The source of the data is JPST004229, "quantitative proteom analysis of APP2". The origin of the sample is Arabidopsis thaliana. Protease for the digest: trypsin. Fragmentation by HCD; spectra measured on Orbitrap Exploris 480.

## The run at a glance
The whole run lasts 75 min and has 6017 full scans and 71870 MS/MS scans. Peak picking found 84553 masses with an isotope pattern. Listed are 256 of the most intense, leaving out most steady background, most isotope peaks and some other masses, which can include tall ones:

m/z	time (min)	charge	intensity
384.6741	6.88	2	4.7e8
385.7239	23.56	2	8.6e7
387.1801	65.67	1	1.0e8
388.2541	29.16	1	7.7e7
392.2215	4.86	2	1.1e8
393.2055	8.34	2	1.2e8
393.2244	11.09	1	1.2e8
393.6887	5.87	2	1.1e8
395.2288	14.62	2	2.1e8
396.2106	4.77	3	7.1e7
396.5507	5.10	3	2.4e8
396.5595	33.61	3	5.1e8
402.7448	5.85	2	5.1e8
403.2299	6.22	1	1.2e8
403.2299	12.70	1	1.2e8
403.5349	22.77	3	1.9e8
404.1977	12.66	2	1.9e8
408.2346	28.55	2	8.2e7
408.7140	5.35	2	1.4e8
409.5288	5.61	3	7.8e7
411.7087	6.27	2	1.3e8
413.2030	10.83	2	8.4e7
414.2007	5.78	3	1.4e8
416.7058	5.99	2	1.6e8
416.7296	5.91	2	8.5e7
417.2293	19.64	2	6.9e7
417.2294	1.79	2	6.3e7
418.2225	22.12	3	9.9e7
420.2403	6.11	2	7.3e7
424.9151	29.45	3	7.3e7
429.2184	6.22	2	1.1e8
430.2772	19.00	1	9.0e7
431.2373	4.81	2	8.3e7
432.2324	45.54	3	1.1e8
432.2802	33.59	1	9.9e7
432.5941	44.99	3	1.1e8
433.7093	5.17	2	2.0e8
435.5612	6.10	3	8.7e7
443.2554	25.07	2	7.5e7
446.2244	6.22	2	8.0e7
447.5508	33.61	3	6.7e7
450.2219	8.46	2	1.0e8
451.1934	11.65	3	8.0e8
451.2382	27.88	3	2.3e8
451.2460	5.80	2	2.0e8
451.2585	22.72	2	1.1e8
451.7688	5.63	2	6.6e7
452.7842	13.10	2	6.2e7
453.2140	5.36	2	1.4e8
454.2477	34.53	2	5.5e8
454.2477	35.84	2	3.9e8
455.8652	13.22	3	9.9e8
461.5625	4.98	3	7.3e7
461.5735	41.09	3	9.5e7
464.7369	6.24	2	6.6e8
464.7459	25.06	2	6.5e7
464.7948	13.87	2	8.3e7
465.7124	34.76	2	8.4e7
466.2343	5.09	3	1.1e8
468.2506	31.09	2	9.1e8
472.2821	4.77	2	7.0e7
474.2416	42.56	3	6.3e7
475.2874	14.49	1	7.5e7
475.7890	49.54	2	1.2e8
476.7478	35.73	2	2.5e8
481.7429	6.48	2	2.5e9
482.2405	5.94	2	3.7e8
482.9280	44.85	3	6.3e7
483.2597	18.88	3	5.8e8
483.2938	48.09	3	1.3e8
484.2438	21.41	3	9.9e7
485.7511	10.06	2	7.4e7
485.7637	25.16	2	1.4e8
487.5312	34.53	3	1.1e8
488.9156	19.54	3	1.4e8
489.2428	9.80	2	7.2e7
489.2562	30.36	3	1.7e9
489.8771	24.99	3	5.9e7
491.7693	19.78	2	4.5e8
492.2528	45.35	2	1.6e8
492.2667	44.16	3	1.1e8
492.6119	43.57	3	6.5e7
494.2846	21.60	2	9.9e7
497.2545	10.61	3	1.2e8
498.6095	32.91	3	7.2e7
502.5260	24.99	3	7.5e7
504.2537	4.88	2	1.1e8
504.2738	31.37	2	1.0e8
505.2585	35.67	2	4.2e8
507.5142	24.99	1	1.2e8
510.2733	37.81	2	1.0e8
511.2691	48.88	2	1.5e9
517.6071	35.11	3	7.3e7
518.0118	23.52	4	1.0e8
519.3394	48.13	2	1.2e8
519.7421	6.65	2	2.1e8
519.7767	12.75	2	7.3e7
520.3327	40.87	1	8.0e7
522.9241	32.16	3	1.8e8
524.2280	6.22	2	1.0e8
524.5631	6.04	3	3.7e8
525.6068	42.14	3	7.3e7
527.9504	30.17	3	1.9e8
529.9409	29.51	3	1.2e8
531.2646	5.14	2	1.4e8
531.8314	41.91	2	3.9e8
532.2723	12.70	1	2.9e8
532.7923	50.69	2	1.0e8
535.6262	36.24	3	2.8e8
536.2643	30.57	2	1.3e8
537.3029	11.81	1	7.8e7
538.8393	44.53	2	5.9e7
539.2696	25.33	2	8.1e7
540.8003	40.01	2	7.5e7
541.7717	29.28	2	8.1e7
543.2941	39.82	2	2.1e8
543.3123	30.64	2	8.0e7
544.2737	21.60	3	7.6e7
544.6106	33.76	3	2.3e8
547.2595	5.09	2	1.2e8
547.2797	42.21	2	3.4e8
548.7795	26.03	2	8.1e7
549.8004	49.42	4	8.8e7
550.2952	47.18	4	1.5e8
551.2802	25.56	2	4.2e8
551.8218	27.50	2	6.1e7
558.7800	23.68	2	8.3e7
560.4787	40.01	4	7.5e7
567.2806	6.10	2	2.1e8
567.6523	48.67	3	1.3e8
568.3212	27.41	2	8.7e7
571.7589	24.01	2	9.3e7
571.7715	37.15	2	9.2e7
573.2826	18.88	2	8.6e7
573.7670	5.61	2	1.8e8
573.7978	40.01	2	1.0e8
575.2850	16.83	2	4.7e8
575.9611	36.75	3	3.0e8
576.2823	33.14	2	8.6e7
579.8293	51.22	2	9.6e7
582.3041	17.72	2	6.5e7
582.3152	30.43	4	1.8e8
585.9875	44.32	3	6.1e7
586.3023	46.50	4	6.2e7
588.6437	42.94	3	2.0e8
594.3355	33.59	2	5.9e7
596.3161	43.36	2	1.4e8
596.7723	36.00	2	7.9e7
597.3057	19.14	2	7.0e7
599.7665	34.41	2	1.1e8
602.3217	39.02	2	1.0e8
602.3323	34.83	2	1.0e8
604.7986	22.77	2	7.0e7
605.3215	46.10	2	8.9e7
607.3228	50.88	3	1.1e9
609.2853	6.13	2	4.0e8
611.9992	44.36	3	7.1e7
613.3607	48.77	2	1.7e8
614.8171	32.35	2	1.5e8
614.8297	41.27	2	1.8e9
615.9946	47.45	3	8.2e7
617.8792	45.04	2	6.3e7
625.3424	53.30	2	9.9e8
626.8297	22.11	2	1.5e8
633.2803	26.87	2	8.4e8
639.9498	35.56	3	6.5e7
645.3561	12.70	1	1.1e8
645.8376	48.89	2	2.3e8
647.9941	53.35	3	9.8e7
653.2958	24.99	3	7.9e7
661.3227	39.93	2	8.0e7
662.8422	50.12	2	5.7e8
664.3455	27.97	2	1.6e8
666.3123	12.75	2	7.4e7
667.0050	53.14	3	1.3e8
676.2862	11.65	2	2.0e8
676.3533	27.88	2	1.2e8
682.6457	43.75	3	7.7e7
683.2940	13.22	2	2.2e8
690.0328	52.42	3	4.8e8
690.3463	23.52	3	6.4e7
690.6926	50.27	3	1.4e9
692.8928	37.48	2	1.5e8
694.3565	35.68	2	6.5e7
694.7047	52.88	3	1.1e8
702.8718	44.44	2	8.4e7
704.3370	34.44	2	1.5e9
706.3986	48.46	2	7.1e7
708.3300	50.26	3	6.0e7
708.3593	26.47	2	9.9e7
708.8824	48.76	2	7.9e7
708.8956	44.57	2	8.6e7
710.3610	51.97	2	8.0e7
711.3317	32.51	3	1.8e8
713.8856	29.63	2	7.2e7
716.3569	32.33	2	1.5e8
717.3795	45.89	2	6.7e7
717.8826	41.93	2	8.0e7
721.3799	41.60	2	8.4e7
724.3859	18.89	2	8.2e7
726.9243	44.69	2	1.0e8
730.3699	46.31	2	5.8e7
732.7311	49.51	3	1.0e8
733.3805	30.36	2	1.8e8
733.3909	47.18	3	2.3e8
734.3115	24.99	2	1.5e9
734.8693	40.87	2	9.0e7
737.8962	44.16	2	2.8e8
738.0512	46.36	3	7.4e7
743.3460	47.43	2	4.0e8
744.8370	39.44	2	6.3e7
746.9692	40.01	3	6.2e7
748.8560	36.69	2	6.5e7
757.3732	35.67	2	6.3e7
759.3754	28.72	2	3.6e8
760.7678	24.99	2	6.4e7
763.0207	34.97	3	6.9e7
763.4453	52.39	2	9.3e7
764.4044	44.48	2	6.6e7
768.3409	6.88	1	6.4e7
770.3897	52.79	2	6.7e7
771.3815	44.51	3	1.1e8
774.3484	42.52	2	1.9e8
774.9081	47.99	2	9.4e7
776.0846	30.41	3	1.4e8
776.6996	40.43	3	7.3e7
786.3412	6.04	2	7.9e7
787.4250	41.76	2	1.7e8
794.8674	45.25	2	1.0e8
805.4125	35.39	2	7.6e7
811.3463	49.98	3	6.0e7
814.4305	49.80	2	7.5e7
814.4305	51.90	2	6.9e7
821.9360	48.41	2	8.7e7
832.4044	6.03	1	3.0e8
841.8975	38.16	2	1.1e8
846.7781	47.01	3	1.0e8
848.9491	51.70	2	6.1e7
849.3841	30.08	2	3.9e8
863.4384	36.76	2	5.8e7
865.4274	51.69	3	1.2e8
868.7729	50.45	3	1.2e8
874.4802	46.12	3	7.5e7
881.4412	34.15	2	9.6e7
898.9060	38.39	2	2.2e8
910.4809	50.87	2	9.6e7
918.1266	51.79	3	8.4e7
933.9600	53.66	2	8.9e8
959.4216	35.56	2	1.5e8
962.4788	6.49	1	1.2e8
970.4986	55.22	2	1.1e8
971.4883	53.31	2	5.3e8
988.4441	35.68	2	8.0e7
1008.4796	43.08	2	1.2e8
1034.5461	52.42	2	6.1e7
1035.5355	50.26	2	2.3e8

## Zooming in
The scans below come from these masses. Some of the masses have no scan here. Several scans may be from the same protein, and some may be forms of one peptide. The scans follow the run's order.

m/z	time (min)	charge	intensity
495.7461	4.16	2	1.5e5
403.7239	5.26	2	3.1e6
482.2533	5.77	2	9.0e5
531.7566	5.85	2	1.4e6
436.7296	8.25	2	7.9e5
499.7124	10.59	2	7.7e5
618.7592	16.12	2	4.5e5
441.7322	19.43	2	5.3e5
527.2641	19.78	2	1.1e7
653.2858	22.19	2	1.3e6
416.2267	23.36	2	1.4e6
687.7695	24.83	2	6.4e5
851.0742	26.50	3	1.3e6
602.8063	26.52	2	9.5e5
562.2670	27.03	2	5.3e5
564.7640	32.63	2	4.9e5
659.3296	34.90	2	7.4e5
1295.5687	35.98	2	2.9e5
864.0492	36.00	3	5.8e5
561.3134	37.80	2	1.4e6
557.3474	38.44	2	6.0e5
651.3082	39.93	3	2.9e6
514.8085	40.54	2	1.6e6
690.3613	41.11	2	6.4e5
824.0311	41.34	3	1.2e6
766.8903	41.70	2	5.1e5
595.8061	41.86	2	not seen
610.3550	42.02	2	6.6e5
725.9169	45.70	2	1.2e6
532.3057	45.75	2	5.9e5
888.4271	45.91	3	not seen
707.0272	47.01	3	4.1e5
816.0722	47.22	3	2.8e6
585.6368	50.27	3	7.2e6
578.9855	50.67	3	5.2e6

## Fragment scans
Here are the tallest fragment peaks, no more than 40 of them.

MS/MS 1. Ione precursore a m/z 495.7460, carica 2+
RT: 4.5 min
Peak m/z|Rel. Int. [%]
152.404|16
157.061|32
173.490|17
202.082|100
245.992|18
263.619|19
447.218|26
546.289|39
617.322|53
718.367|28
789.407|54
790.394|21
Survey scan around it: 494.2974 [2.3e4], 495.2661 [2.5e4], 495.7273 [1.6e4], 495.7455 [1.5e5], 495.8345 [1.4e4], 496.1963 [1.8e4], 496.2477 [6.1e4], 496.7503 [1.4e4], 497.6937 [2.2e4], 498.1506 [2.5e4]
Fragment ions: 447.218: y4; 546.289: y5 +V; 617.322: y6 +A; 718.367: y7 +T; 789.407: y8 +A; 202.082: b2 +SN
Sequence: SNATAVENGK - 0.99

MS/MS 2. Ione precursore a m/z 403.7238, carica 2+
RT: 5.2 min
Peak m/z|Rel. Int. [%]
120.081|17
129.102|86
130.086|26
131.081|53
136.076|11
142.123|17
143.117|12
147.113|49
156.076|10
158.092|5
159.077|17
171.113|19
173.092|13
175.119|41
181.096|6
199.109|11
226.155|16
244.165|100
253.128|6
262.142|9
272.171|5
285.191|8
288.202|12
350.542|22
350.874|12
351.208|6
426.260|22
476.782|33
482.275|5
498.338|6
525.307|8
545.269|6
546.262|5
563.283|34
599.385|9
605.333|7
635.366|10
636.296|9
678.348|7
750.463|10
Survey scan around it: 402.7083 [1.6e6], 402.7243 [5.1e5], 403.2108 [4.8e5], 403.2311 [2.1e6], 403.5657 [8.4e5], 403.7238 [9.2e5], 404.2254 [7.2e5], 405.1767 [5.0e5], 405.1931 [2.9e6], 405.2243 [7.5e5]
Fragment ions: 147.113: y1 +K; 244.165: y2 +P; 678.348: y6; 285.191: b3 +KGV; 563.283: b5 +YD; 129.102: y1-H2O; 130.086: y1-NH3; 226.155: y2-H2O; 545.269: b5-H2O; 136.076: immonium Y
Sequence: KGVYDPK - 0.98

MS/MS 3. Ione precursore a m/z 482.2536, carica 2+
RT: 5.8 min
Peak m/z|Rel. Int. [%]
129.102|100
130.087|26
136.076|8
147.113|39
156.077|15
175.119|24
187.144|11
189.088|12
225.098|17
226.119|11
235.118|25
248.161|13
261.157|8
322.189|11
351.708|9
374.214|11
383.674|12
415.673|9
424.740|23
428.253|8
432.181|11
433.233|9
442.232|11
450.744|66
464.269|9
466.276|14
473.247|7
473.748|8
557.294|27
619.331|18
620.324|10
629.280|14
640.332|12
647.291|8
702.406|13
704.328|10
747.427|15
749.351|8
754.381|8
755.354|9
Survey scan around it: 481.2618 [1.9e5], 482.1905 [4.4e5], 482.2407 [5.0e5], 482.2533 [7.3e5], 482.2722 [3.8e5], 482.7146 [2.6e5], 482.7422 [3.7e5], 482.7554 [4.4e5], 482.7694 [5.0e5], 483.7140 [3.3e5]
Fragment ions: 147.113: y1 +K; 248.161: y2 +T; 619.331: y5 +EEL; 747.427: y6 +K; 374.214: y6^2+; 424.740: y7^2+ +T; 129.102: y1-H2O; 130.087: y1-NH3; 189.088: a2; 473.247: prec-H2O^2+; 473.748: prec-H2O^2+ iso1
Sequence: DTKEELTK - 0.99

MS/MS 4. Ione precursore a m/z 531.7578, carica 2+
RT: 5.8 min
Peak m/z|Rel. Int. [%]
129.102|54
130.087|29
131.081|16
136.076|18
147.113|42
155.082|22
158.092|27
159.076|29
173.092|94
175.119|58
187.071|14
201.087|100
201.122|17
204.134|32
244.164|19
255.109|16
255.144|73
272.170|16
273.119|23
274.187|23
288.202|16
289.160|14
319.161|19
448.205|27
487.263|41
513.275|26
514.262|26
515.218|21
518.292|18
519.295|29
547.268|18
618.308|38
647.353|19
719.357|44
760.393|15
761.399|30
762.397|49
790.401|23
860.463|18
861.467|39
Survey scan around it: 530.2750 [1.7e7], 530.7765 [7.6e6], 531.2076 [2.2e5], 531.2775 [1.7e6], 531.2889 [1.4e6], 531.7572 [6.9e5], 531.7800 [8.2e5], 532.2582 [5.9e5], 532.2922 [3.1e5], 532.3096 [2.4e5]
Fragment ions: 147.113: y1 +K; 204.134: y2 +G; 319.161: y3 +N[Deamidated]; 448.205: y4 +E; 547.268: y5 +V; 618.308: y6 +A; 719.357: y7 +T; 790.401: y8 +A; 159.076: b2 +AS; 273.119: b3 +N; 129.102: y1-H2O; 130.087: y1-NH3; 255.109: b3-H2O; 131.081: a2
Sequence: ASNATAVEN[Deamidated]GK - 0.99

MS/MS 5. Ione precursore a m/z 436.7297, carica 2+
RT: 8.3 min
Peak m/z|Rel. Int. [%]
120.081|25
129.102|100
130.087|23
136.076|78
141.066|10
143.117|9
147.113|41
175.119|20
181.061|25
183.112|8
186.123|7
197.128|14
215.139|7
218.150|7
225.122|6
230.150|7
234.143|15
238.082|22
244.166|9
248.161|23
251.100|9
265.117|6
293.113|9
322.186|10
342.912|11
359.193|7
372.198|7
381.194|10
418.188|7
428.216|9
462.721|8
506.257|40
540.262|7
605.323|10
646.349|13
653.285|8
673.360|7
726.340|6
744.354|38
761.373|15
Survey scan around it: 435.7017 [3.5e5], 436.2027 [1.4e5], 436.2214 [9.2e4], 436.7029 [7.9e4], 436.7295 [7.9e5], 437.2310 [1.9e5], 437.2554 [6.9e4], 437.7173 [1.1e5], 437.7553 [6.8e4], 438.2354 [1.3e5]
Fragment ions: 147.113: y1 +K; 248.161: y2 +T; 540.262: y4 +YE; 744.354: y6 +GF; 186.123: b2 +KG; 726.340: b6; 129.102: y1-H2O; 130.087: y1-NH3; 230.150: y2-H2O; 359.193: y3-H2O; 428.216: prec-NH3^2+; 120.081: immonium F; 136.076: immonium Y
Sequence: KGFYETK - 0.98

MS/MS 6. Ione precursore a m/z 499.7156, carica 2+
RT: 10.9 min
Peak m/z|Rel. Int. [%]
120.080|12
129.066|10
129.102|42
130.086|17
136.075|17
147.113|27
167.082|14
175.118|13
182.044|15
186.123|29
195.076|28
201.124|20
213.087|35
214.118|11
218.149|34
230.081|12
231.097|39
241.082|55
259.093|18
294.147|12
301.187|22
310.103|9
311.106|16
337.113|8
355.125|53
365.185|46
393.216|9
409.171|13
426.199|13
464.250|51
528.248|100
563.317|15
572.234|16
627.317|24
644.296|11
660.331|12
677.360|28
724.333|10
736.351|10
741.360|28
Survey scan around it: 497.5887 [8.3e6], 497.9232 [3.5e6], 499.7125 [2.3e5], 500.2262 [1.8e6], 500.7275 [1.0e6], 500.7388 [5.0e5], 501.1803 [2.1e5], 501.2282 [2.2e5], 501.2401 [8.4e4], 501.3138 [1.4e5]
Fragment ions: 147.113: y1 +K; 218.149: y2 +A; 365.185: y3 +M[Oxidation]; 129.102: y1-H2O; 130.086: y1-NH3; 201.124: y2-NH3; 301.187: y3-CH4SO; 120.080: immonium F
Sequence: NNFEEM[Oxidation]AK - 0.90

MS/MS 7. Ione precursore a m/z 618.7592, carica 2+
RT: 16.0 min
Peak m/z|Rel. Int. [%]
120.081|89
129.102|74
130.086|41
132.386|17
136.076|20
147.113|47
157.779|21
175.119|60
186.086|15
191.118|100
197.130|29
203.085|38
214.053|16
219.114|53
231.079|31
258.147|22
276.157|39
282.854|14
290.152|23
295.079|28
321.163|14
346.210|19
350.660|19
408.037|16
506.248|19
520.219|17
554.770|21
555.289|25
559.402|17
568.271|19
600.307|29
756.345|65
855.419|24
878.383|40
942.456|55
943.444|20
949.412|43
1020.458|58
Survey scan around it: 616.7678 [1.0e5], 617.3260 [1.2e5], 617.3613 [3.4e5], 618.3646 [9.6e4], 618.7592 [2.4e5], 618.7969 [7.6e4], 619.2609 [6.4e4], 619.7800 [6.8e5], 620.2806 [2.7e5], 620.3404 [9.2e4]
Fragment ions: 147.113: y1 +K; 276.157: y2 +E; 568.271: y4 +YE; 756.345: y6 +ST; 855.419: y7 +V; 942.456: y8 +S; 295.079: b2 +M[Oxidation]M[Oxidation]; 129.102: y1-H2O; 130.086: y1-NH3; 258.147: y2-H2O; 136.076: immonium Y
Sequence: M[Oxidation]M[Oxidation]SVSTYEEK - 0.99

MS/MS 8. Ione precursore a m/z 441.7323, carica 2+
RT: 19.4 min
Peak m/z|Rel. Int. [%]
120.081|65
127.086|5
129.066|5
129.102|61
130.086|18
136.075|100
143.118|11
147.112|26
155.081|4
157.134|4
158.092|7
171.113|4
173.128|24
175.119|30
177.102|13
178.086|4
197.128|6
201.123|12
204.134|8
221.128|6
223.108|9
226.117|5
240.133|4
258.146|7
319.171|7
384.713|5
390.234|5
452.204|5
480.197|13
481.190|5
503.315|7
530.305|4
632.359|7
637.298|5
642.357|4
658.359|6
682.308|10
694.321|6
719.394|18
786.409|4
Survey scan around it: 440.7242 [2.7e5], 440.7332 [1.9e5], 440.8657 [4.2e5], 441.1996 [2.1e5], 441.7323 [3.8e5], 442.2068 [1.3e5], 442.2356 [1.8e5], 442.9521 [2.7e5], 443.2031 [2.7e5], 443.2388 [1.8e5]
Fragment ions: 147.112: y1 +K; 390.234: y4 +GSV; 503.315: y5 +L; 632.359: y6 +E; 719.394: y7 +S; 129.102: y1-H2O; 130.086: y1-NH3; 223.108: a2; 240.133: int. LGS-H2O; 258.146: int. LGS; 136.075: immonium Y
Sequence: YSELGSVK - 0.95

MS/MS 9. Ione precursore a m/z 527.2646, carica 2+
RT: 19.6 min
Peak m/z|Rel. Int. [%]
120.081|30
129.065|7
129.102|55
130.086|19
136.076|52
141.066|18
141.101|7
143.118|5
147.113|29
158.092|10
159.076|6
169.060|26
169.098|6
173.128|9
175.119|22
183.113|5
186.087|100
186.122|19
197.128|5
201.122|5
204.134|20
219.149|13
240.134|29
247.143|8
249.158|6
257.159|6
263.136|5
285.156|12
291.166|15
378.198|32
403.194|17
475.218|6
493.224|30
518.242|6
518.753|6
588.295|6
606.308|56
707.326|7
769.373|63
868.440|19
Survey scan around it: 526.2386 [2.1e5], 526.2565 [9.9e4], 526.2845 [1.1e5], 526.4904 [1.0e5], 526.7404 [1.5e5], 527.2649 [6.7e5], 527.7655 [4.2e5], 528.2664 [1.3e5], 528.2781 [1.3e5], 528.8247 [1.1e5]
Fragment ions: 147.113: y1 +K; 204.134: y2 +G; 291.166: y3 +S; 378.198: y4 +S; 493.224: y5 +D; 606.308: y6 +L; 769.373: y7 +Y; 868.440: y8 +V; 186.087: b2 +AN; 285.156: b3 +V; 129.102: y1-H2O; 130.086: y1-NH3; 186.122: y2-H2O; 475.218: y5-H2O; 588.295: y6-H2O; 169.060: b2-NH3; 158.092: a2; 257.159: a3; 518.753: prec-NH3^2+; 263.136: int. VY; 136.076: immonium Y
Sequence: ANVYLDSSGK - 0.99

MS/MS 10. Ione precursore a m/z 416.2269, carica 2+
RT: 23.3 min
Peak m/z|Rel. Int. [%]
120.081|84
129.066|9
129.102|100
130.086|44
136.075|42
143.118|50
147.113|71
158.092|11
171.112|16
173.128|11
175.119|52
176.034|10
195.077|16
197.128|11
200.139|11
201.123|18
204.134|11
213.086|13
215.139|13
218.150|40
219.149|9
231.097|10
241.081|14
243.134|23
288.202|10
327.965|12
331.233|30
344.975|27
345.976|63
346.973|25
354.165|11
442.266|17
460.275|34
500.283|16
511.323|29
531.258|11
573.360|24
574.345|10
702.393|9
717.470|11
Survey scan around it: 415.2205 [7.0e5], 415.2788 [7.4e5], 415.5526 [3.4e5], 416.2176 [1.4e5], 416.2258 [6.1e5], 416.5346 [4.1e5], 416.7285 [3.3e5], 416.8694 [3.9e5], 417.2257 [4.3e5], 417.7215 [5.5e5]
Fragment ions: 147.113: y1 +K; 218.150: y2 +A; 331.233: y3 +L; 460.275: y4 +E; 573.360: y5 +L; 129.102: y1-H2O; 130.086: y1-NH3; 200.139: y2-H2O; 201.123: y2-NH3; 442.266: y4-H2O; 241.081: b2-H2O; 354.165: b3-H2O; 231.097: a2
Sequence: EELELAK - 0.99

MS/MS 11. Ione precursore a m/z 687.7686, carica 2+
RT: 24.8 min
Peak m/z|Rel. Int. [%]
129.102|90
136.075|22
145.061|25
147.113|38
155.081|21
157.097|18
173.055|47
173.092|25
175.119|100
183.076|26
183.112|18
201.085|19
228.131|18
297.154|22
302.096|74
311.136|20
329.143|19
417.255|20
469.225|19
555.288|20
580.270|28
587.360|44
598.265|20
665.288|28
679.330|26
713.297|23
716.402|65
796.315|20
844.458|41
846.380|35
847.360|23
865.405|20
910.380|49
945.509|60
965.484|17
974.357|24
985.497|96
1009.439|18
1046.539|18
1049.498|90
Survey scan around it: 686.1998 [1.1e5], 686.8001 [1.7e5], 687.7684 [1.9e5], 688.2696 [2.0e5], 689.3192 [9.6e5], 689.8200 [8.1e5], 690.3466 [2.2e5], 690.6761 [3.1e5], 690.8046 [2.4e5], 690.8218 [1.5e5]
Fragment ions: 175.119: y1 +R; 469.225: y3 +FM[Oxidation]; 598.265: y4 +E; 713.297: y5 +D; 974.357: y7 +NM[Oxidation]; 173.055: b2 +DG; 302.096: b3 +E; 1009.439: y8-CH4SO; 145.061: a2
Sequence: DGEVNM[Oxidation]DEFM[Oxidation]R - 0.99

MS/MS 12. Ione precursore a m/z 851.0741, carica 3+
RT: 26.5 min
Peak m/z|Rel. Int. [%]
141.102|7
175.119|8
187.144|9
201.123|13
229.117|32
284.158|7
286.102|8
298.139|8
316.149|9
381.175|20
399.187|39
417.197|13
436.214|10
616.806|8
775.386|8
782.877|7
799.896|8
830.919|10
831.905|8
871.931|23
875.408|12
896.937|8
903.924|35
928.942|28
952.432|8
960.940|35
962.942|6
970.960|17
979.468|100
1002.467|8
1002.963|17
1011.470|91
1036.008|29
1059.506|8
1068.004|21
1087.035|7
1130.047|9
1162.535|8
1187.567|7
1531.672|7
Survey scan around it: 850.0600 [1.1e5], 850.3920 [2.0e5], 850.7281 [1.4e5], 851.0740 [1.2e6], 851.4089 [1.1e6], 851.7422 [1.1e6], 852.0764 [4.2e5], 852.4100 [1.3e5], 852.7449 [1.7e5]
Fragment ions: 175.119: y1 +R; 436.214: y4 +SSS; 775.386: y7 +PIE; 616.806: y11^2+; 831.905: y15^2+; 875.408: y16^2+ +S; 903.924: y17^2+ +G; 960.940: y18^2+ +N; 1011.470: y19^2+ +T; 1068.004: y20^2+ +I; 229.117: b2 +LD; 316.149: b3 +S; 417.197: b4 +T; 799.896: y15-CH4SO^2+; 928.942: y18-CH4SO^2+; 952.432: y18-NH3^2+; 979.468: y19-CH4SO^2+; 1002.467: y19-H2O^2+; 1002.963: y19-NH3^2+; 1036.008: y20-CH4SO^2+; 1059.506: y20-NH3^2+; 298.139: b3-H2O; 399.187: b4-H2O; 201.123: a2
Sequence: LDSTITNGSNNTTGPM[Oxidation]RPIESSSR - 0.99

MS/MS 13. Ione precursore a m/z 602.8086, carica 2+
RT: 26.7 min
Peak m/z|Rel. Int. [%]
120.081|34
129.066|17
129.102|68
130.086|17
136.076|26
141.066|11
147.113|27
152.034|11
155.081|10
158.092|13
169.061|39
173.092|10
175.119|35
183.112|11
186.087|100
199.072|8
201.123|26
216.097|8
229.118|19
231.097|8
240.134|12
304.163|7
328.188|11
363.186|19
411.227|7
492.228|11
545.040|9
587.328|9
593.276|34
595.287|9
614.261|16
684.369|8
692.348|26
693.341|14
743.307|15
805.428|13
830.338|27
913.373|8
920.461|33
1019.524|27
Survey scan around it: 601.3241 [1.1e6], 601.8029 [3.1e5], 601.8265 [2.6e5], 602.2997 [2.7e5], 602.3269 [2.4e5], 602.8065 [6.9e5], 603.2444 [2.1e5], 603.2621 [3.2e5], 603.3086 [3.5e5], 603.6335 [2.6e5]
Fragment ions: 147.113: y1 +K; 363.186: y3 +TD; 492.228: y4 +E; 593.276: y5 +T; 692.348: y6 +V; 805.428: y7 +L; 920.461: y8 +D; 1019.524: y9 +V; 186.087: b2 +GQ; 129.102: y1-H2O; 130.086: y1-NH3; 169.061: b2-NH3; 158.092: a2; 183.112: int. VT-H2O; 201.123: int. VT; 229.118: int. DL; 231.097: int. TE; 328.188: int. VDL
Sequence: GQVDLVTETDK - 0.99

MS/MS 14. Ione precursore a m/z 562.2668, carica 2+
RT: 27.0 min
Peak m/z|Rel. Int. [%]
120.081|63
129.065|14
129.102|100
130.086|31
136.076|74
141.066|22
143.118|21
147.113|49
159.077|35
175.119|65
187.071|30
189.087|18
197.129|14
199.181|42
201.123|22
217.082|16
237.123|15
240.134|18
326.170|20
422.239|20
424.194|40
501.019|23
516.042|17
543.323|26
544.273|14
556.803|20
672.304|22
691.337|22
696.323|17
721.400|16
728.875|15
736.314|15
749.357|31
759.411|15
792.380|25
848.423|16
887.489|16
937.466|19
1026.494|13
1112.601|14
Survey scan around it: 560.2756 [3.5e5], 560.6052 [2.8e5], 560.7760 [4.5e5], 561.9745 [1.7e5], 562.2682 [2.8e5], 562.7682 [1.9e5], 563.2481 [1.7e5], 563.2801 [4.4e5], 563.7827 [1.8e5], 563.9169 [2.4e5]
Fragment ions: 147.113: y1 +K; 422.239: y3 +FQ; 721.400: y6 +DAI; 937.466: y8 +SE; 187.071: b2 +GE; 129.102: y1-H2O; 130.086: y1-NH3; 159.077: a2; 120.081: immonium F
Sequence: GESEDAIFQK - 0.90

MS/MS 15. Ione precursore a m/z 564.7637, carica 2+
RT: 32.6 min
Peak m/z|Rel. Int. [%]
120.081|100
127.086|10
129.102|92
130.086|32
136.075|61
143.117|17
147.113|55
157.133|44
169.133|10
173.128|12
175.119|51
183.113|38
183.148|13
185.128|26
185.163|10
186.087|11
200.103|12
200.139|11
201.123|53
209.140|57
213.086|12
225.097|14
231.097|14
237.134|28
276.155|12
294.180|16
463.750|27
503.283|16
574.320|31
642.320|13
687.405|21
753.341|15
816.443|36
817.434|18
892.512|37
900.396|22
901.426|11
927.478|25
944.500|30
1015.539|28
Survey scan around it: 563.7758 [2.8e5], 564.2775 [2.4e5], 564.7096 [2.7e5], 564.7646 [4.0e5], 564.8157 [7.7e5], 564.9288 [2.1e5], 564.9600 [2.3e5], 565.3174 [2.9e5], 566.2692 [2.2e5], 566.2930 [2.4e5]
Fragment ions: 147.113: y1 +K; 294.180: y2 +F; 753.341: y6; 900.396: y7 +F; 129.102: y1-H2O; 130.086: y1-NH3; 201.123: a2; 120.081: immonium F
Sequence: EVFNDETFK - 0.99
Another precursor seems to contribute: IAQEIANLEK, charge 2, m/z 564.82; its peaks: 185.128: b2; 276.155: y2; 503.283: y4; 574.320: y5; 687.405: y6; 816.443: y7; 944.500: y8; 1015.539: y9

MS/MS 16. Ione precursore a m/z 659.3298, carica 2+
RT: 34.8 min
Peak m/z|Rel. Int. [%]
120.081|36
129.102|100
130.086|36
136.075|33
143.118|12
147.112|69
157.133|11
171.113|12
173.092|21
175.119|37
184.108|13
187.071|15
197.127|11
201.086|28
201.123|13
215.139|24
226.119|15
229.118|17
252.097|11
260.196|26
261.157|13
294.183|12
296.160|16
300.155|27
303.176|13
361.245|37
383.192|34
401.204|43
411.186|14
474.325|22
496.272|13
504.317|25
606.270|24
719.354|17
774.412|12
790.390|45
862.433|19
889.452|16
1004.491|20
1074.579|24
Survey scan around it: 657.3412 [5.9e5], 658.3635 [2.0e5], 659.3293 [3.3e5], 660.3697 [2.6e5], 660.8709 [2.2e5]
Fragment ions: 147.112: y1 +K; 261.157: y2 +N; 606.270: y5 +TDE; 719.354: y6 +I; 790.390: y7 +A; 889.452: y8 +V; 1004.491: y9 +D; 201.086: b2 +EA; 129.102: y1-H2O; 130.086: y1-NH3; 296.160: b3-H2O; 411.186: b4-H2O; 173.092: a2; 300.155: int. ALD; 401.204: int. AITD
Sequence: EALDVAITDENK - 0.99

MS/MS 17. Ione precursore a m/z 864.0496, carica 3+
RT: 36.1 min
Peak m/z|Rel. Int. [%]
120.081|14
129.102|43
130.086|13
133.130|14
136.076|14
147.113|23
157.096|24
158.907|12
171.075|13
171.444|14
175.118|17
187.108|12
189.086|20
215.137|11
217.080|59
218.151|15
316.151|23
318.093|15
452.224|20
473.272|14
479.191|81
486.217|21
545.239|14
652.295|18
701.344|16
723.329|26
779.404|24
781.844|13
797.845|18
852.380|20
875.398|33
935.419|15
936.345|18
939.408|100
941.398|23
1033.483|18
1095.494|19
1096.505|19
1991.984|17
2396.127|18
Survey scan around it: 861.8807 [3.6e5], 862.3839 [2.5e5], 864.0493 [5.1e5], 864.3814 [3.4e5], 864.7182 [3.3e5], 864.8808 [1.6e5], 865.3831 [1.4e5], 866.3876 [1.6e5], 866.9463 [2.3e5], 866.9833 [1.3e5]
Fragment ions: 147.113: y1 +K; 218.151: y2 +A; 652.295: y6; 723.329: y7 +A; 852.380: y8 +E; 939.408: y9 +S; 1095.494: y11 +GV; 217.080: b2 +TD; 316.151: b3 +V; 1033.483: b10; 129.102: y1-H2O; 130.086: y1-NH3; 187.108: y4-NH3^2+; 473.272: y5-CH4SO; 486.217: b5-H2O; 189.086: a2; 157.096: int. GV; 215.137: int. TL; 318.093: int. DSD; 1096.505: y11 iso1
Sequence: TDVSTLDSDVSSSSNGVSEADM[Oxidation]TAAK - 0.90

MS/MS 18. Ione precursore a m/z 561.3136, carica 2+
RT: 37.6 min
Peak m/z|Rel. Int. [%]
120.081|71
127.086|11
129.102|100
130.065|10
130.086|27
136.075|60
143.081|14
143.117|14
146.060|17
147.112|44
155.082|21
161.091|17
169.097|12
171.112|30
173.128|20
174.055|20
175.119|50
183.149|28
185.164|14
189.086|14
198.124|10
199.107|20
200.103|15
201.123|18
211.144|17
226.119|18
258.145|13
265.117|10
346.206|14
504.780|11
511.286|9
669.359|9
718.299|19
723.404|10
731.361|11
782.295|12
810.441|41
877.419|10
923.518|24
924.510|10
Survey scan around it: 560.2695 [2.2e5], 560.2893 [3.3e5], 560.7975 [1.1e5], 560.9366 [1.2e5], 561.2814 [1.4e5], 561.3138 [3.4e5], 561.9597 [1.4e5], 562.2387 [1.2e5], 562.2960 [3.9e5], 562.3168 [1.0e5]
Fragment ions: 147.112: y1 +K; 346.206: y3 +AQ; 723.404: y6 +TYL; 810.441: y7 +S; 923.518: y8 +L; 199.107: b2 +TP; 129.102: y1-H2O; 130.086: y1-NH3; 258.145: y2-NH3; 171.112: a2; 136.075: immonium Y
Sequence: TPLSTYLAQK - 0.80 or TPLSTYIAQK - 0.20
These differ only by I and L, which have the same mass.

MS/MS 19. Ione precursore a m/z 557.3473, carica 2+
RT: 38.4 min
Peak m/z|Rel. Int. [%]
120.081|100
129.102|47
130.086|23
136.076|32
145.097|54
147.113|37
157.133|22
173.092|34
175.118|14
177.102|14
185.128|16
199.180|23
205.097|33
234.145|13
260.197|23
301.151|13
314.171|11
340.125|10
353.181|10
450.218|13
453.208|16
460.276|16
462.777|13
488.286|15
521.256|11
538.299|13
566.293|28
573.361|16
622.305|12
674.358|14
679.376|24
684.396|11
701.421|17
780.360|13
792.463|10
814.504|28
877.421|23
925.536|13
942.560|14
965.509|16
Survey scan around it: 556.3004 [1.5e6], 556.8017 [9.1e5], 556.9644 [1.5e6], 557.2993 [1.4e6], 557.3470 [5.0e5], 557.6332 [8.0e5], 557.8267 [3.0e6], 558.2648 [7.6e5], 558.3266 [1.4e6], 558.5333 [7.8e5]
Fragment ions: 147.113: y1 +K; 260.197: y2 +L; 185.128: b2 +AL; 314.171: b3 +E; 129.102: y1-H2O; 130.086: y1-NH3; 157.133: a2
Sequence: ALEALKVELK - 0.90
Another precursor seems to contribute: TAQLQLAEIK, charge 2, m/z 557.83; its peaks: 173.092: b2; 301.151: b3; 460.276: y4; 573.361: y5; 701.421: y6; 814.504: y7; 942.560: y8

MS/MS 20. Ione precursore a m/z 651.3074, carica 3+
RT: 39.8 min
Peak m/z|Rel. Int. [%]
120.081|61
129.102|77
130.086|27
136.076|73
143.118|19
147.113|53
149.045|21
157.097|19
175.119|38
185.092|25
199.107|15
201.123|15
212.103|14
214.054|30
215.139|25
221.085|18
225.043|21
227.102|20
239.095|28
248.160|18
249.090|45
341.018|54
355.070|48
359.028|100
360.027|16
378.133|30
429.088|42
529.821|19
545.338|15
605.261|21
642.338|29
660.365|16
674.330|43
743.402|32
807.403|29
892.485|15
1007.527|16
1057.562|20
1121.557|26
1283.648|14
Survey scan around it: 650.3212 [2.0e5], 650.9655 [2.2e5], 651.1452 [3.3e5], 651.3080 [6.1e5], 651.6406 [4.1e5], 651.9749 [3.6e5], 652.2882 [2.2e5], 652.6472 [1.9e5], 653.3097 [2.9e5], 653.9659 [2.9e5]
Fragment ions: 147.113: y1 +K; 545.338: y4 +ELR; 660.365: y5 +D; 807.403: y6 +M[Oxidation]; 1007.527: y8 +SI; 1121.557: y9 +N; 674.330: y11^2+ +PE; 249.090: b2 +TM[Oxidation]; 378.133: b3 +E; 605.261: b5 +IN; 129.102: y1-H2O; 130.086: y1-NH3; 743.402: y6-CH4SO; 1057.562: y9-CH4SO; 185.092: b2-CH4SO
Sequence: TM[Oxidation]EINPENSIM[Oxidation]DELRK - 0.99

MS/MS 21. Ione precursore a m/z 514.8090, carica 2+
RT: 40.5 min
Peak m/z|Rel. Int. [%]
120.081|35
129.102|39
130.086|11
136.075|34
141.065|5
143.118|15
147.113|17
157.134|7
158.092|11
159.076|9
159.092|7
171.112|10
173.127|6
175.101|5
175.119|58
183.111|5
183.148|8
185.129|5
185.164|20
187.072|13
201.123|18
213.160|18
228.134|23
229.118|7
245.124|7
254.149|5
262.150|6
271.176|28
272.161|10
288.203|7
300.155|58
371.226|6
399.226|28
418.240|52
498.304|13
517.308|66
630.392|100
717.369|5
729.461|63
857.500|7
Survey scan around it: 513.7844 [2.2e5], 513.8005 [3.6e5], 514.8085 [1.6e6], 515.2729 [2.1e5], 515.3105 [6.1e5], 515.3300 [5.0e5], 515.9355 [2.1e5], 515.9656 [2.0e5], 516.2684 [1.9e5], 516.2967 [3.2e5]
Fragment ions: 175.119: y1 +R; 262.150: y2 +S; 418.240: y4 +GV; 517.308: y5 +V; 630.392: y6 +L; 729.461: y7 +V; 187.072: b2 +AD; 300.155: b3 +I; 399.226: b4 +V; 158.092: y1-NH3; 245.124: y2-NH3; 159.076: a2; 272.161: a3; 371.226: a4; 185.164: int. IV-CO; 201.123: int. DI-CO; 213.160: int. IV; 229.118: int. DI
Sequence: ADIVLVGVSR - 0.99

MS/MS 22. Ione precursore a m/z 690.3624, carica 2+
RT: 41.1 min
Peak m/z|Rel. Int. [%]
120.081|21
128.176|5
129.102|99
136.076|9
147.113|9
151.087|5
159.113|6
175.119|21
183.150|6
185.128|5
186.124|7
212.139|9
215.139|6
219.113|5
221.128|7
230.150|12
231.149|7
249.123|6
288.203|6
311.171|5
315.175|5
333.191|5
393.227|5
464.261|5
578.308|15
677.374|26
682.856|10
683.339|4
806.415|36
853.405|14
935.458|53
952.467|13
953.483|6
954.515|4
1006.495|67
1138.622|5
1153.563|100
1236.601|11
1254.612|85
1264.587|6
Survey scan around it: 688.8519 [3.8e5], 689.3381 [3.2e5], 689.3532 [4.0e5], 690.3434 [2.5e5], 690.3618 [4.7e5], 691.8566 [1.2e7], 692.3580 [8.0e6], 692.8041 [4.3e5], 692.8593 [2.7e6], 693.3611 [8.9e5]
Fragment ions: 175.119: y1 +R; 288.203: y2 +L; 853.405: y7; 952.467: y8 +V; 215.139: b2 +IT; 311.171: b3-H2O; 136.076: immonium Y
Sequence: ITNVVGTYEDLR - 0.90

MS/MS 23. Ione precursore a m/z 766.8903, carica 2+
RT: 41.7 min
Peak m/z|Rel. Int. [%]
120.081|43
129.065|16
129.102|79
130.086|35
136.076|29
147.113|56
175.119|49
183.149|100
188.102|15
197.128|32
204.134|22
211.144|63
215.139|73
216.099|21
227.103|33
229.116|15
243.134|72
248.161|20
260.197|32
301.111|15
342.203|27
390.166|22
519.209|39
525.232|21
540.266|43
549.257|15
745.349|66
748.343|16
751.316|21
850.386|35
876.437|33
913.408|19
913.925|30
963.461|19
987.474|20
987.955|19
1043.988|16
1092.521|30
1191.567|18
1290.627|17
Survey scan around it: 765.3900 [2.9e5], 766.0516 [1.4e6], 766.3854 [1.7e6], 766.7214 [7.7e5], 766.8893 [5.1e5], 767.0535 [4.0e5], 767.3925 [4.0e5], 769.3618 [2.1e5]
Fragment ions: 147.113: y1 +K; 549.257: y6; 751.316: y8 +SD; 850.386: y9 +V; 963.461: y10 +I; 1092.521: y11 +E; 1191.567: y12 +V; 243.134: b2 +IE; 342.203: b3 +V; 129.102: y1-H2O; 130.086: y1-NH3; 215.139: a2
Sequence: IEVVEIVSDGSSGNK - 0.99

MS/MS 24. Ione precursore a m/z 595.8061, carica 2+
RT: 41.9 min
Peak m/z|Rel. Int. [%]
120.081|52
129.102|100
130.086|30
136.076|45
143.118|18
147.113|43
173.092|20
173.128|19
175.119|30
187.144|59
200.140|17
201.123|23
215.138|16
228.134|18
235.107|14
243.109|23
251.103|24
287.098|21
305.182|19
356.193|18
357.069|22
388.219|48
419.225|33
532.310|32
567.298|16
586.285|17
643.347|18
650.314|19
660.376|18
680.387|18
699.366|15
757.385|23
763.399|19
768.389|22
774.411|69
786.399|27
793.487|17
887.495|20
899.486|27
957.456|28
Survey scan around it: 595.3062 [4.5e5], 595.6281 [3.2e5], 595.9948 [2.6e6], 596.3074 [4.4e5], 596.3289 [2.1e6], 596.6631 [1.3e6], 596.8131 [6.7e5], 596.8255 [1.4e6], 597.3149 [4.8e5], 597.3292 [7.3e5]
Fragment ions: 147.113: y1 +K; 388.219: y4 +PSG; 650.314: y6 +FD; 763.399: y7 +I; 129.102: y1-H2O; 130.086: y1-NH3; 173.092: a2; 228.134: int. GGL; 120.081: immonium F
Sequence: EAGGLIFDPSGK - 0.90
Another precursor seems to contribute: AKEEQLSLINQLNSAK, charge 3, m/z 595.99; its peaks: 200.140: b2; 305.182: y3; 419.225: y4; 532.310: y5; 586.285: b5; 699.366: b6; 774.411: y7; 786.399: b7; 887.495: y8; 899.486: b8

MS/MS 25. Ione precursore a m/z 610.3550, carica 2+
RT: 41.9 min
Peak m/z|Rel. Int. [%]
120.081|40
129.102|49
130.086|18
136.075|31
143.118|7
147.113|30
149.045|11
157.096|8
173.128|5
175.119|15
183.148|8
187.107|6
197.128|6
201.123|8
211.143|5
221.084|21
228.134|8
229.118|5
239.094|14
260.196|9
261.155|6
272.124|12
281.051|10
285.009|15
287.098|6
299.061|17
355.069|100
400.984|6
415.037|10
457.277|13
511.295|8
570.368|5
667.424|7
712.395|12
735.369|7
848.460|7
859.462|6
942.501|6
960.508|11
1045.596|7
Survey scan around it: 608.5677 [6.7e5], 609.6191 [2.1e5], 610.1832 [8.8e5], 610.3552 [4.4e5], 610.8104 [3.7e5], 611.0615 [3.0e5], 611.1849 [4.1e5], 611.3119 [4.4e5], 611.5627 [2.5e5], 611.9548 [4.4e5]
Fragment ions: 147.113: y1 +K; 260.196: y2 +I; 712.395: b6; 859.462: b7 +F; 960.508: b8 +T; 129.102: y1-H2O; 130.086: y1-NH3; 1045.596: y9-H2O; 942.501: b8-H2O; 120.081: immonium F
Sequence: RIEAIEFTIK - 0.90

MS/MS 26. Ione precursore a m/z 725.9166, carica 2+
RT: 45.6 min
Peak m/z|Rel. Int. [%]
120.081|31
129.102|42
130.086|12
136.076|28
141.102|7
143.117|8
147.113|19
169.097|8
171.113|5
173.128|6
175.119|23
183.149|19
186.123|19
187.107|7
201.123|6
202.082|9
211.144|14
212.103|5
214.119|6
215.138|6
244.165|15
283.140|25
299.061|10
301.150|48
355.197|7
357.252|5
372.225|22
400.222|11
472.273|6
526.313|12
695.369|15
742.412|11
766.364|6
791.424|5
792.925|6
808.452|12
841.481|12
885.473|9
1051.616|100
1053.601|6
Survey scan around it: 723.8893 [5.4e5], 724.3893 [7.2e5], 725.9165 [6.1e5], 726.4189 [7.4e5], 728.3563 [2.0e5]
Fragment ions: 147.113: y1 +K; 244.165: y2 +P; 357.252: y3 +L; 472.273: y4 +D; 742.412: y7 +NGV; 841.481: y8 +V; 1051.616: y10 +PI; 526.313: y10^2+; 187.107: b2 +VS; 301.150: b3 +N; 400.222: b4 +V; 129.102: y1-H2O; 130.086: y1-NH3; 169.097: b2-H2O; 283.140: b3-H2O; 372.225: a4; 183.149: int. PI-CO; 186.123: int. NV-CO; 202.082: int. SN; 211.144: int. PI; 214.119: int. NV
Sequence: VSNVPIVNGVDLPK - 0.99

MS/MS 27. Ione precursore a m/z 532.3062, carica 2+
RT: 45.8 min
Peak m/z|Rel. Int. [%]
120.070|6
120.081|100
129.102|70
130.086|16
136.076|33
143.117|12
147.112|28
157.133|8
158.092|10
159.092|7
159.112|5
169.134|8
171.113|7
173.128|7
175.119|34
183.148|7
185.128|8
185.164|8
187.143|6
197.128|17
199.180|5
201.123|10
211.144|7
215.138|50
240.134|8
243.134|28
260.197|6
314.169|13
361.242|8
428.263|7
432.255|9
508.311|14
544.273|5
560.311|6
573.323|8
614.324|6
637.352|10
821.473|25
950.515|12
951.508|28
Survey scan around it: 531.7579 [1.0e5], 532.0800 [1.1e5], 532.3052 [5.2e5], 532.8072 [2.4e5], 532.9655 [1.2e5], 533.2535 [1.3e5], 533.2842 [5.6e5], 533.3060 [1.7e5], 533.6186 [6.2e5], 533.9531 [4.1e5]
Fragment ions: 147.112: y1 +K; 260.197: y2 +I; 361.242: y3 +T; 508.311: y4 +F; 637.352: y5 +E; 821.473: y7 +AI; 950.515: y8 +E; 243.134: b2 +IE; 314.169: b3 +A; 129.102: y1-H2O; 130.086: y1-NH3; 215.138: a2; 157.133: int. AI-CO; 185.128: int. AI; 120.081: immonium F
Sequence: IEAIEFTIK - 0.99

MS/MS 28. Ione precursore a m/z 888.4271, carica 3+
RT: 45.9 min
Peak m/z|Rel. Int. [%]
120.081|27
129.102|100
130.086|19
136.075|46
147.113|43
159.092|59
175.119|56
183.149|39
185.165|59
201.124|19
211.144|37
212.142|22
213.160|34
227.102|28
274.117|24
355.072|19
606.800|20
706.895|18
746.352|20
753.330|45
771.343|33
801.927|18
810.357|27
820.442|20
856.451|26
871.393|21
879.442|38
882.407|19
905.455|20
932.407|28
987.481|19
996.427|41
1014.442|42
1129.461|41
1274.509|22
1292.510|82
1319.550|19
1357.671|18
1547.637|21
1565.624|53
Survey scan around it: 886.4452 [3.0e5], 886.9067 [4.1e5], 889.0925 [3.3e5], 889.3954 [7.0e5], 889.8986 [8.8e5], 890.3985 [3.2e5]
Fragment ions: 147.113: y1 +K; 753.330: y7; 810.357: y8 +G; 996.427: y10 +DA; 987.481: b8; 129.102: y1-H2O; 130.086: y1-NH3; 212.142: b2-CH4SO; 882.407: prec-H2O^3+
Sequence: M[Oxidation]KEDPELKPILDEIDAGGPSAM[Dioxidation]MK - 0.20 or M[Oxidation]KEDPELKPILDEIDAGGPSAMM[Dioxidation]K - 0.15
The site of the modification is ambiguous.

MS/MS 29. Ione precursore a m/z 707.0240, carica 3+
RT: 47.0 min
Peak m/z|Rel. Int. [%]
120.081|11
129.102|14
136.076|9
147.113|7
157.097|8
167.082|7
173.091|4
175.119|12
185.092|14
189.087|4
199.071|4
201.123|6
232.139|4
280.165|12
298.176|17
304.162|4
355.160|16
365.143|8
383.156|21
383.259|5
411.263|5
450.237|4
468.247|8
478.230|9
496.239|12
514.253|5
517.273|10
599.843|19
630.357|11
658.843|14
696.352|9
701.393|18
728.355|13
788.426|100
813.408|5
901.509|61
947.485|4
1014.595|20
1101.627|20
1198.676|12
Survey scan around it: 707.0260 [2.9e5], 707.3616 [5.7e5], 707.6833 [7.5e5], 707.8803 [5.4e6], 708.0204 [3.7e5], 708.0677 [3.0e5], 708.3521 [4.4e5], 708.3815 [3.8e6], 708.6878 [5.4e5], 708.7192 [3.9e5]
Fragment ions: 175.119: y1 +R; 947.485: y8; 658.843: y12^2+; 173.091: a2; 120.081: immonium F
Sequence: EAGGLIFDPSGKDLDITSQR - 0.60
Another precursor seems to contribute: ESPSLISALNVER, charge 2, m/z 707.88; its peaks: 304.162: y2; 514.253: b5; 517.273: y4; 630.357: y5; 701.393: y6; 788.426: y7; 901.509: y8; 1014.595: y9; 1101.627: y10; 1198.676: y11

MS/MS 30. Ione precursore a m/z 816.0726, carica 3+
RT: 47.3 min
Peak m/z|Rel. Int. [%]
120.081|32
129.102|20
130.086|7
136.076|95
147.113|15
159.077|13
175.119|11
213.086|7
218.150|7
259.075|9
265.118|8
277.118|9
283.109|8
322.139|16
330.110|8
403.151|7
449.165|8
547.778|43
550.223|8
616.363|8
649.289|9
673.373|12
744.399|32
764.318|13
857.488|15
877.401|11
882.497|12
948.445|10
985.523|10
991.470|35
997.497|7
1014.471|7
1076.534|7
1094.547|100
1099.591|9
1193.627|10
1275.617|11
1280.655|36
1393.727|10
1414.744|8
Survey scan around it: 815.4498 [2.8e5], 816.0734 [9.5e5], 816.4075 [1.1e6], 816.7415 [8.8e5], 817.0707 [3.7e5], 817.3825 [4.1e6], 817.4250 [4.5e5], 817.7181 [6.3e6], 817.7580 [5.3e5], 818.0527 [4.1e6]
Fragment ions: 175.119: y1 +R; 673.373: y5; 744.399: y6 +A; 857.488: y7 +L; 985.523: y8 +Q; 1099.591: y9 +N; 1414.744: y12 +PAF; 213.086: b2-CH4SO; 259.075: b2-H2O; 330.110: b3-H2O; 1014.471: b9-H2O; 120.081: immonium F
Sequence: EM[Oxidation]AEQIAKDPAFNQLAEQLQR - 0.90

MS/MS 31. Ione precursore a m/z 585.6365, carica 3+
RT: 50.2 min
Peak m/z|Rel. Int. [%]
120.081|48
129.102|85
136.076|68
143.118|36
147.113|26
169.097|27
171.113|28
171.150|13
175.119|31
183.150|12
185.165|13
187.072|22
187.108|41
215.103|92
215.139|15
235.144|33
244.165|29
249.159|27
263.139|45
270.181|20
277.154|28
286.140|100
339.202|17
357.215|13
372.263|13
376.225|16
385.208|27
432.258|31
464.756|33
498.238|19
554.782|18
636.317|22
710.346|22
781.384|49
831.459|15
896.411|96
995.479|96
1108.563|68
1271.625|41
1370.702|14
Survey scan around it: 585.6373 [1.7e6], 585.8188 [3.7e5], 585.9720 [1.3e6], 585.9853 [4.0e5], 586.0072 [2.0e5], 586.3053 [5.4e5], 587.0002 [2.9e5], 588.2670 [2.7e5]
Fragment ions: 175.119: y1 +R; 432.258: y3 +KE; 710.346: y5 +YD; 781.384: y6 +A; 896.411: y7 +D; 995.479: y8 +V; 498.238: y8^2+; 1108.563: y9 +L; 554.782: y9^2+; 1271.625: y10 +Y; 636.317: y10^2+; 1370.702: y11 +V; 215.103: b2 +VD; 286.140: b3 +A; 385.208: b4 +V; 187.108: a2; 357.215: a4; 143.118: int. AV-CO; 171.113: int. AV; 187.072: int. DA; 235.144: int. VY-CO; 249.159: int. YL-CO; 263.139: int. VY; 270.181: int. AVV; 277.154: int. YL; 376.225: int. VYL; 136.076: immonium Y
Sequence: VDAVVYLVDAYDKER - 0.99

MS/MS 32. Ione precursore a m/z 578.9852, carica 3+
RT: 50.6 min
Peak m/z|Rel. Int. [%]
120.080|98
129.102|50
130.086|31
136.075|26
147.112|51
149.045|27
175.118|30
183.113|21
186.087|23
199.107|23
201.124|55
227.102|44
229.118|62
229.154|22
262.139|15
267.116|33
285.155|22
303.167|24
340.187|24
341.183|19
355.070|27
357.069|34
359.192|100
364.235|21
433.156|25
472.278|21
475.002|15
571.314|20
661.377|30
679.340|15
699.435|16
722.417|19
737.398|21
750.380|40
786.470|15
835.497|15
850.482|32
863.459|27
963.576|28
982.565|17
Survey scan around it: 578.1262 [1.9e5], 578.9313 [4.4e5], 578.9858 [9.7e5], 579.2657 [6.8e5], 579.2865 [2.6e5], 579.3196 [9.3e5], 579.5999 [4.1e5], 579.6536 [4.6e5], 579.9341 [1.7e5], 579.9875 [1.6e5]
Fragment ions: 147.112: y1 +K; 262.139: y2 +D; 359.192: y3 +P; 472.278: y4 +I; 722.417: y6 +HI; 835.497: y7 +I; 982.565: y8 +F; 661.377: y11^2+ +PEL; 229.118: b2 +LD; 737.398: b13^2+; 129.102: y1-H2O; 130.086: y1-NH3; 341.183: y3-H2O; 201.124: a2; 186.087: int. GQ; 199.107: int. PE-CO; 227.102: int. PE; 340.187: int. PEL; 364.235: int. IHI; 120.080: immonium F
Sequence: LDGQPELFIHIIPDK - 0.99

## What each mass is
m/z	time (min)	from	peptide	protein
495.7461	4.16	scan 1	SNATAVENGK	ACR11
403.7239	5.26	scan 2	KGVYDPK	At3g47520
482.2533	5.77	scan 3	DTKEELTK	CML20
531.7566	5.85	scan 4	ASNATAVEN[Deamidated]GK	ACR11
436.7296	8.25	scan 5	KGFYETK	VTC4 (or a close relative)
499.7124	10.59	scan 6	NNFEEM[Oxidation]AK	hypothetical protein (A0A384KCR9)
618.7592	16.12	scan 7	M[Oxidation]M[Oxidation]SVSTYEEK	TWN2
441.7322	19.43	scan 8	YSELGSVK	RP1
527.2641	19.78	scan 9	ANVYLDSSGK	ACR11
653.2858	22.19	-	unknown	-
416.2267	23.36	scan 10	EELELAK	RP1
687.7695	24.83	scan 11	DGEVNM[Oxidation]DEFM[Oxidation]R	CML20
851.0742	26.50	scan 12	LDSTITNGSNNTTGPM[Oxidation]RPIESSSR	RP1
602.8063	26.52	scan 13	GQVDLVTETDK	VTC4
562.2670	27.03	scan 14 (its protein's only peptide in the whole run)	GESEDAIFQK	DRT100 (rests on one peptide)
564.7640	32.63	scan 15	EVFNDETFK	hypothetical protein (A0A384KCR9)
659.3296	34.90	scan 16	EALDVAITDENK	TWN2
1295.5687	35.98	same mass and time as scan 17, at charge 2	TDVSTLDSDVSSSSNGVSEADM[Oxidation]TAAK	RP1
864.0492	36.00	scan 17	TDVSTLDSDVSSSSNGVSEADM[Oxidation]TAAK	RP1
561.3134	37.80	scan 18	TPLSTYLAQK (I or L uncertain)	RP1 (or a close relative)
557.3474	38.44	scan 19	ALEALKVELK	At3g47520
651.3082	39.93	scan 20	TM[Oxidation]EINPENSIM[Oxidation]DELRK	HSP90-3 (or a close relative)
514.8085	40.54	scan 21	ADIVLVGVSR	RP1 (or a close relative)
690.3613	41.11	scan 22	ITNVVGTYEDLR	hypothetical protein (A0A384KCR9)
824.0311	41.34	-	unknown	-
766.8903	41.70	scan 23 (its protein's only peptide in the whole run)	IEVVEIVSDGSSGNK	COAD (rests on one peptide)
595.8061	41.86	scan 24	EAGGLIFDPSGK	VTC4
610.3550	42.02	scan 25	RIEAIEFTIK	RP1 (or a close relative)
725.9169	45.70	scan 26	VSNVPIVNGVDLPK	RP1
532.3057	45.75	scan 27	IEAIEFTIK	RP1 (or a close relative)
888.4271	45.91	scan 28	M[Oxidation]KEDPELKPILDEIDAGGPSAM[Dioxidation]MK (only a guess)	AKR2A, if the peptide is right
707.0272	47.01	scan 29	EAGGLIFDPSGKDLDITSQR (uncertain)	VTC4, if the peptide is right
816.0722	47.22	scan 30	EM[Oxidation]AEQIAKDPAFNQLAEQLQR	AKR2A
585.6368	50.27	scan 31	VDAVVYLVDAYDKER	SAR1A (or a close relative)
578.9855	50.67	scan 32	LDGQPELFIHIIPDK	HSP90-3 (or a close relative)

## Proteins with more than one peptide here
- Scans 1, 4 and 9: 3 peptides of ACT domain-containing protein ACR11 (ACR11, Q9FZ47). These scans cover residues 60-70 and 127-136 of its 290 residues.
- Scans 2 and 19: 2 peptides of Malate dehydrogenase, chloroplastic (At3g47520, Q9SN86). These scans cover residues 216-222 and 375-384 of its 403 residues.
- Scans 3 and 11: 2 peptides of Probable calcium-binding protein CML20 (CML20, O82659). These scans cover residues 96-103 and 149-159 of its 169 residues.
- Scans 5, 13 and 24: 3 peptides of Inositol-phosphate phosphatase (VTC4, Q9M8S8). These scans cover residues 27-33, 39-49 and 231-242 of its 271 residues. 1 of the peptides could also come from a close relative. Scan 29 may belong here too.
- Scans 6, 15 and 22: 3 peptides of hypothetical protein (At3g07670, A0A384KCR9). These scans cover residues 205-216, 230-238 and 387-394 of its 504 residues.
- Scans 7 and 16: 2 peptides of Valine--tRNA ligase, mitochondrial 1 (TWN2, P93736). These scans cover residues 521-532 and 1059-1068 of its 1108 residues.
- Scans 8, 10, 12, 17, 18, 21, 25, 26 and 27: 9 peptides of Pyruvate, phosphate dikinase regulatory protein 1, chloroplastic (RP1, O49562). These scans cover residues 67-116, 241-250, 263-272, 276-285, 289-302 and 343-357 of its 403 residues. 4 of the peptides could also come from a close relative.
- Scans 20 and 32: 2 peptides of Heat shock protein 90-3 (HSP90-3, P51818). These scans cover residues 57-71 and 604-619 of its 699 residues. Each could also come from a close relative.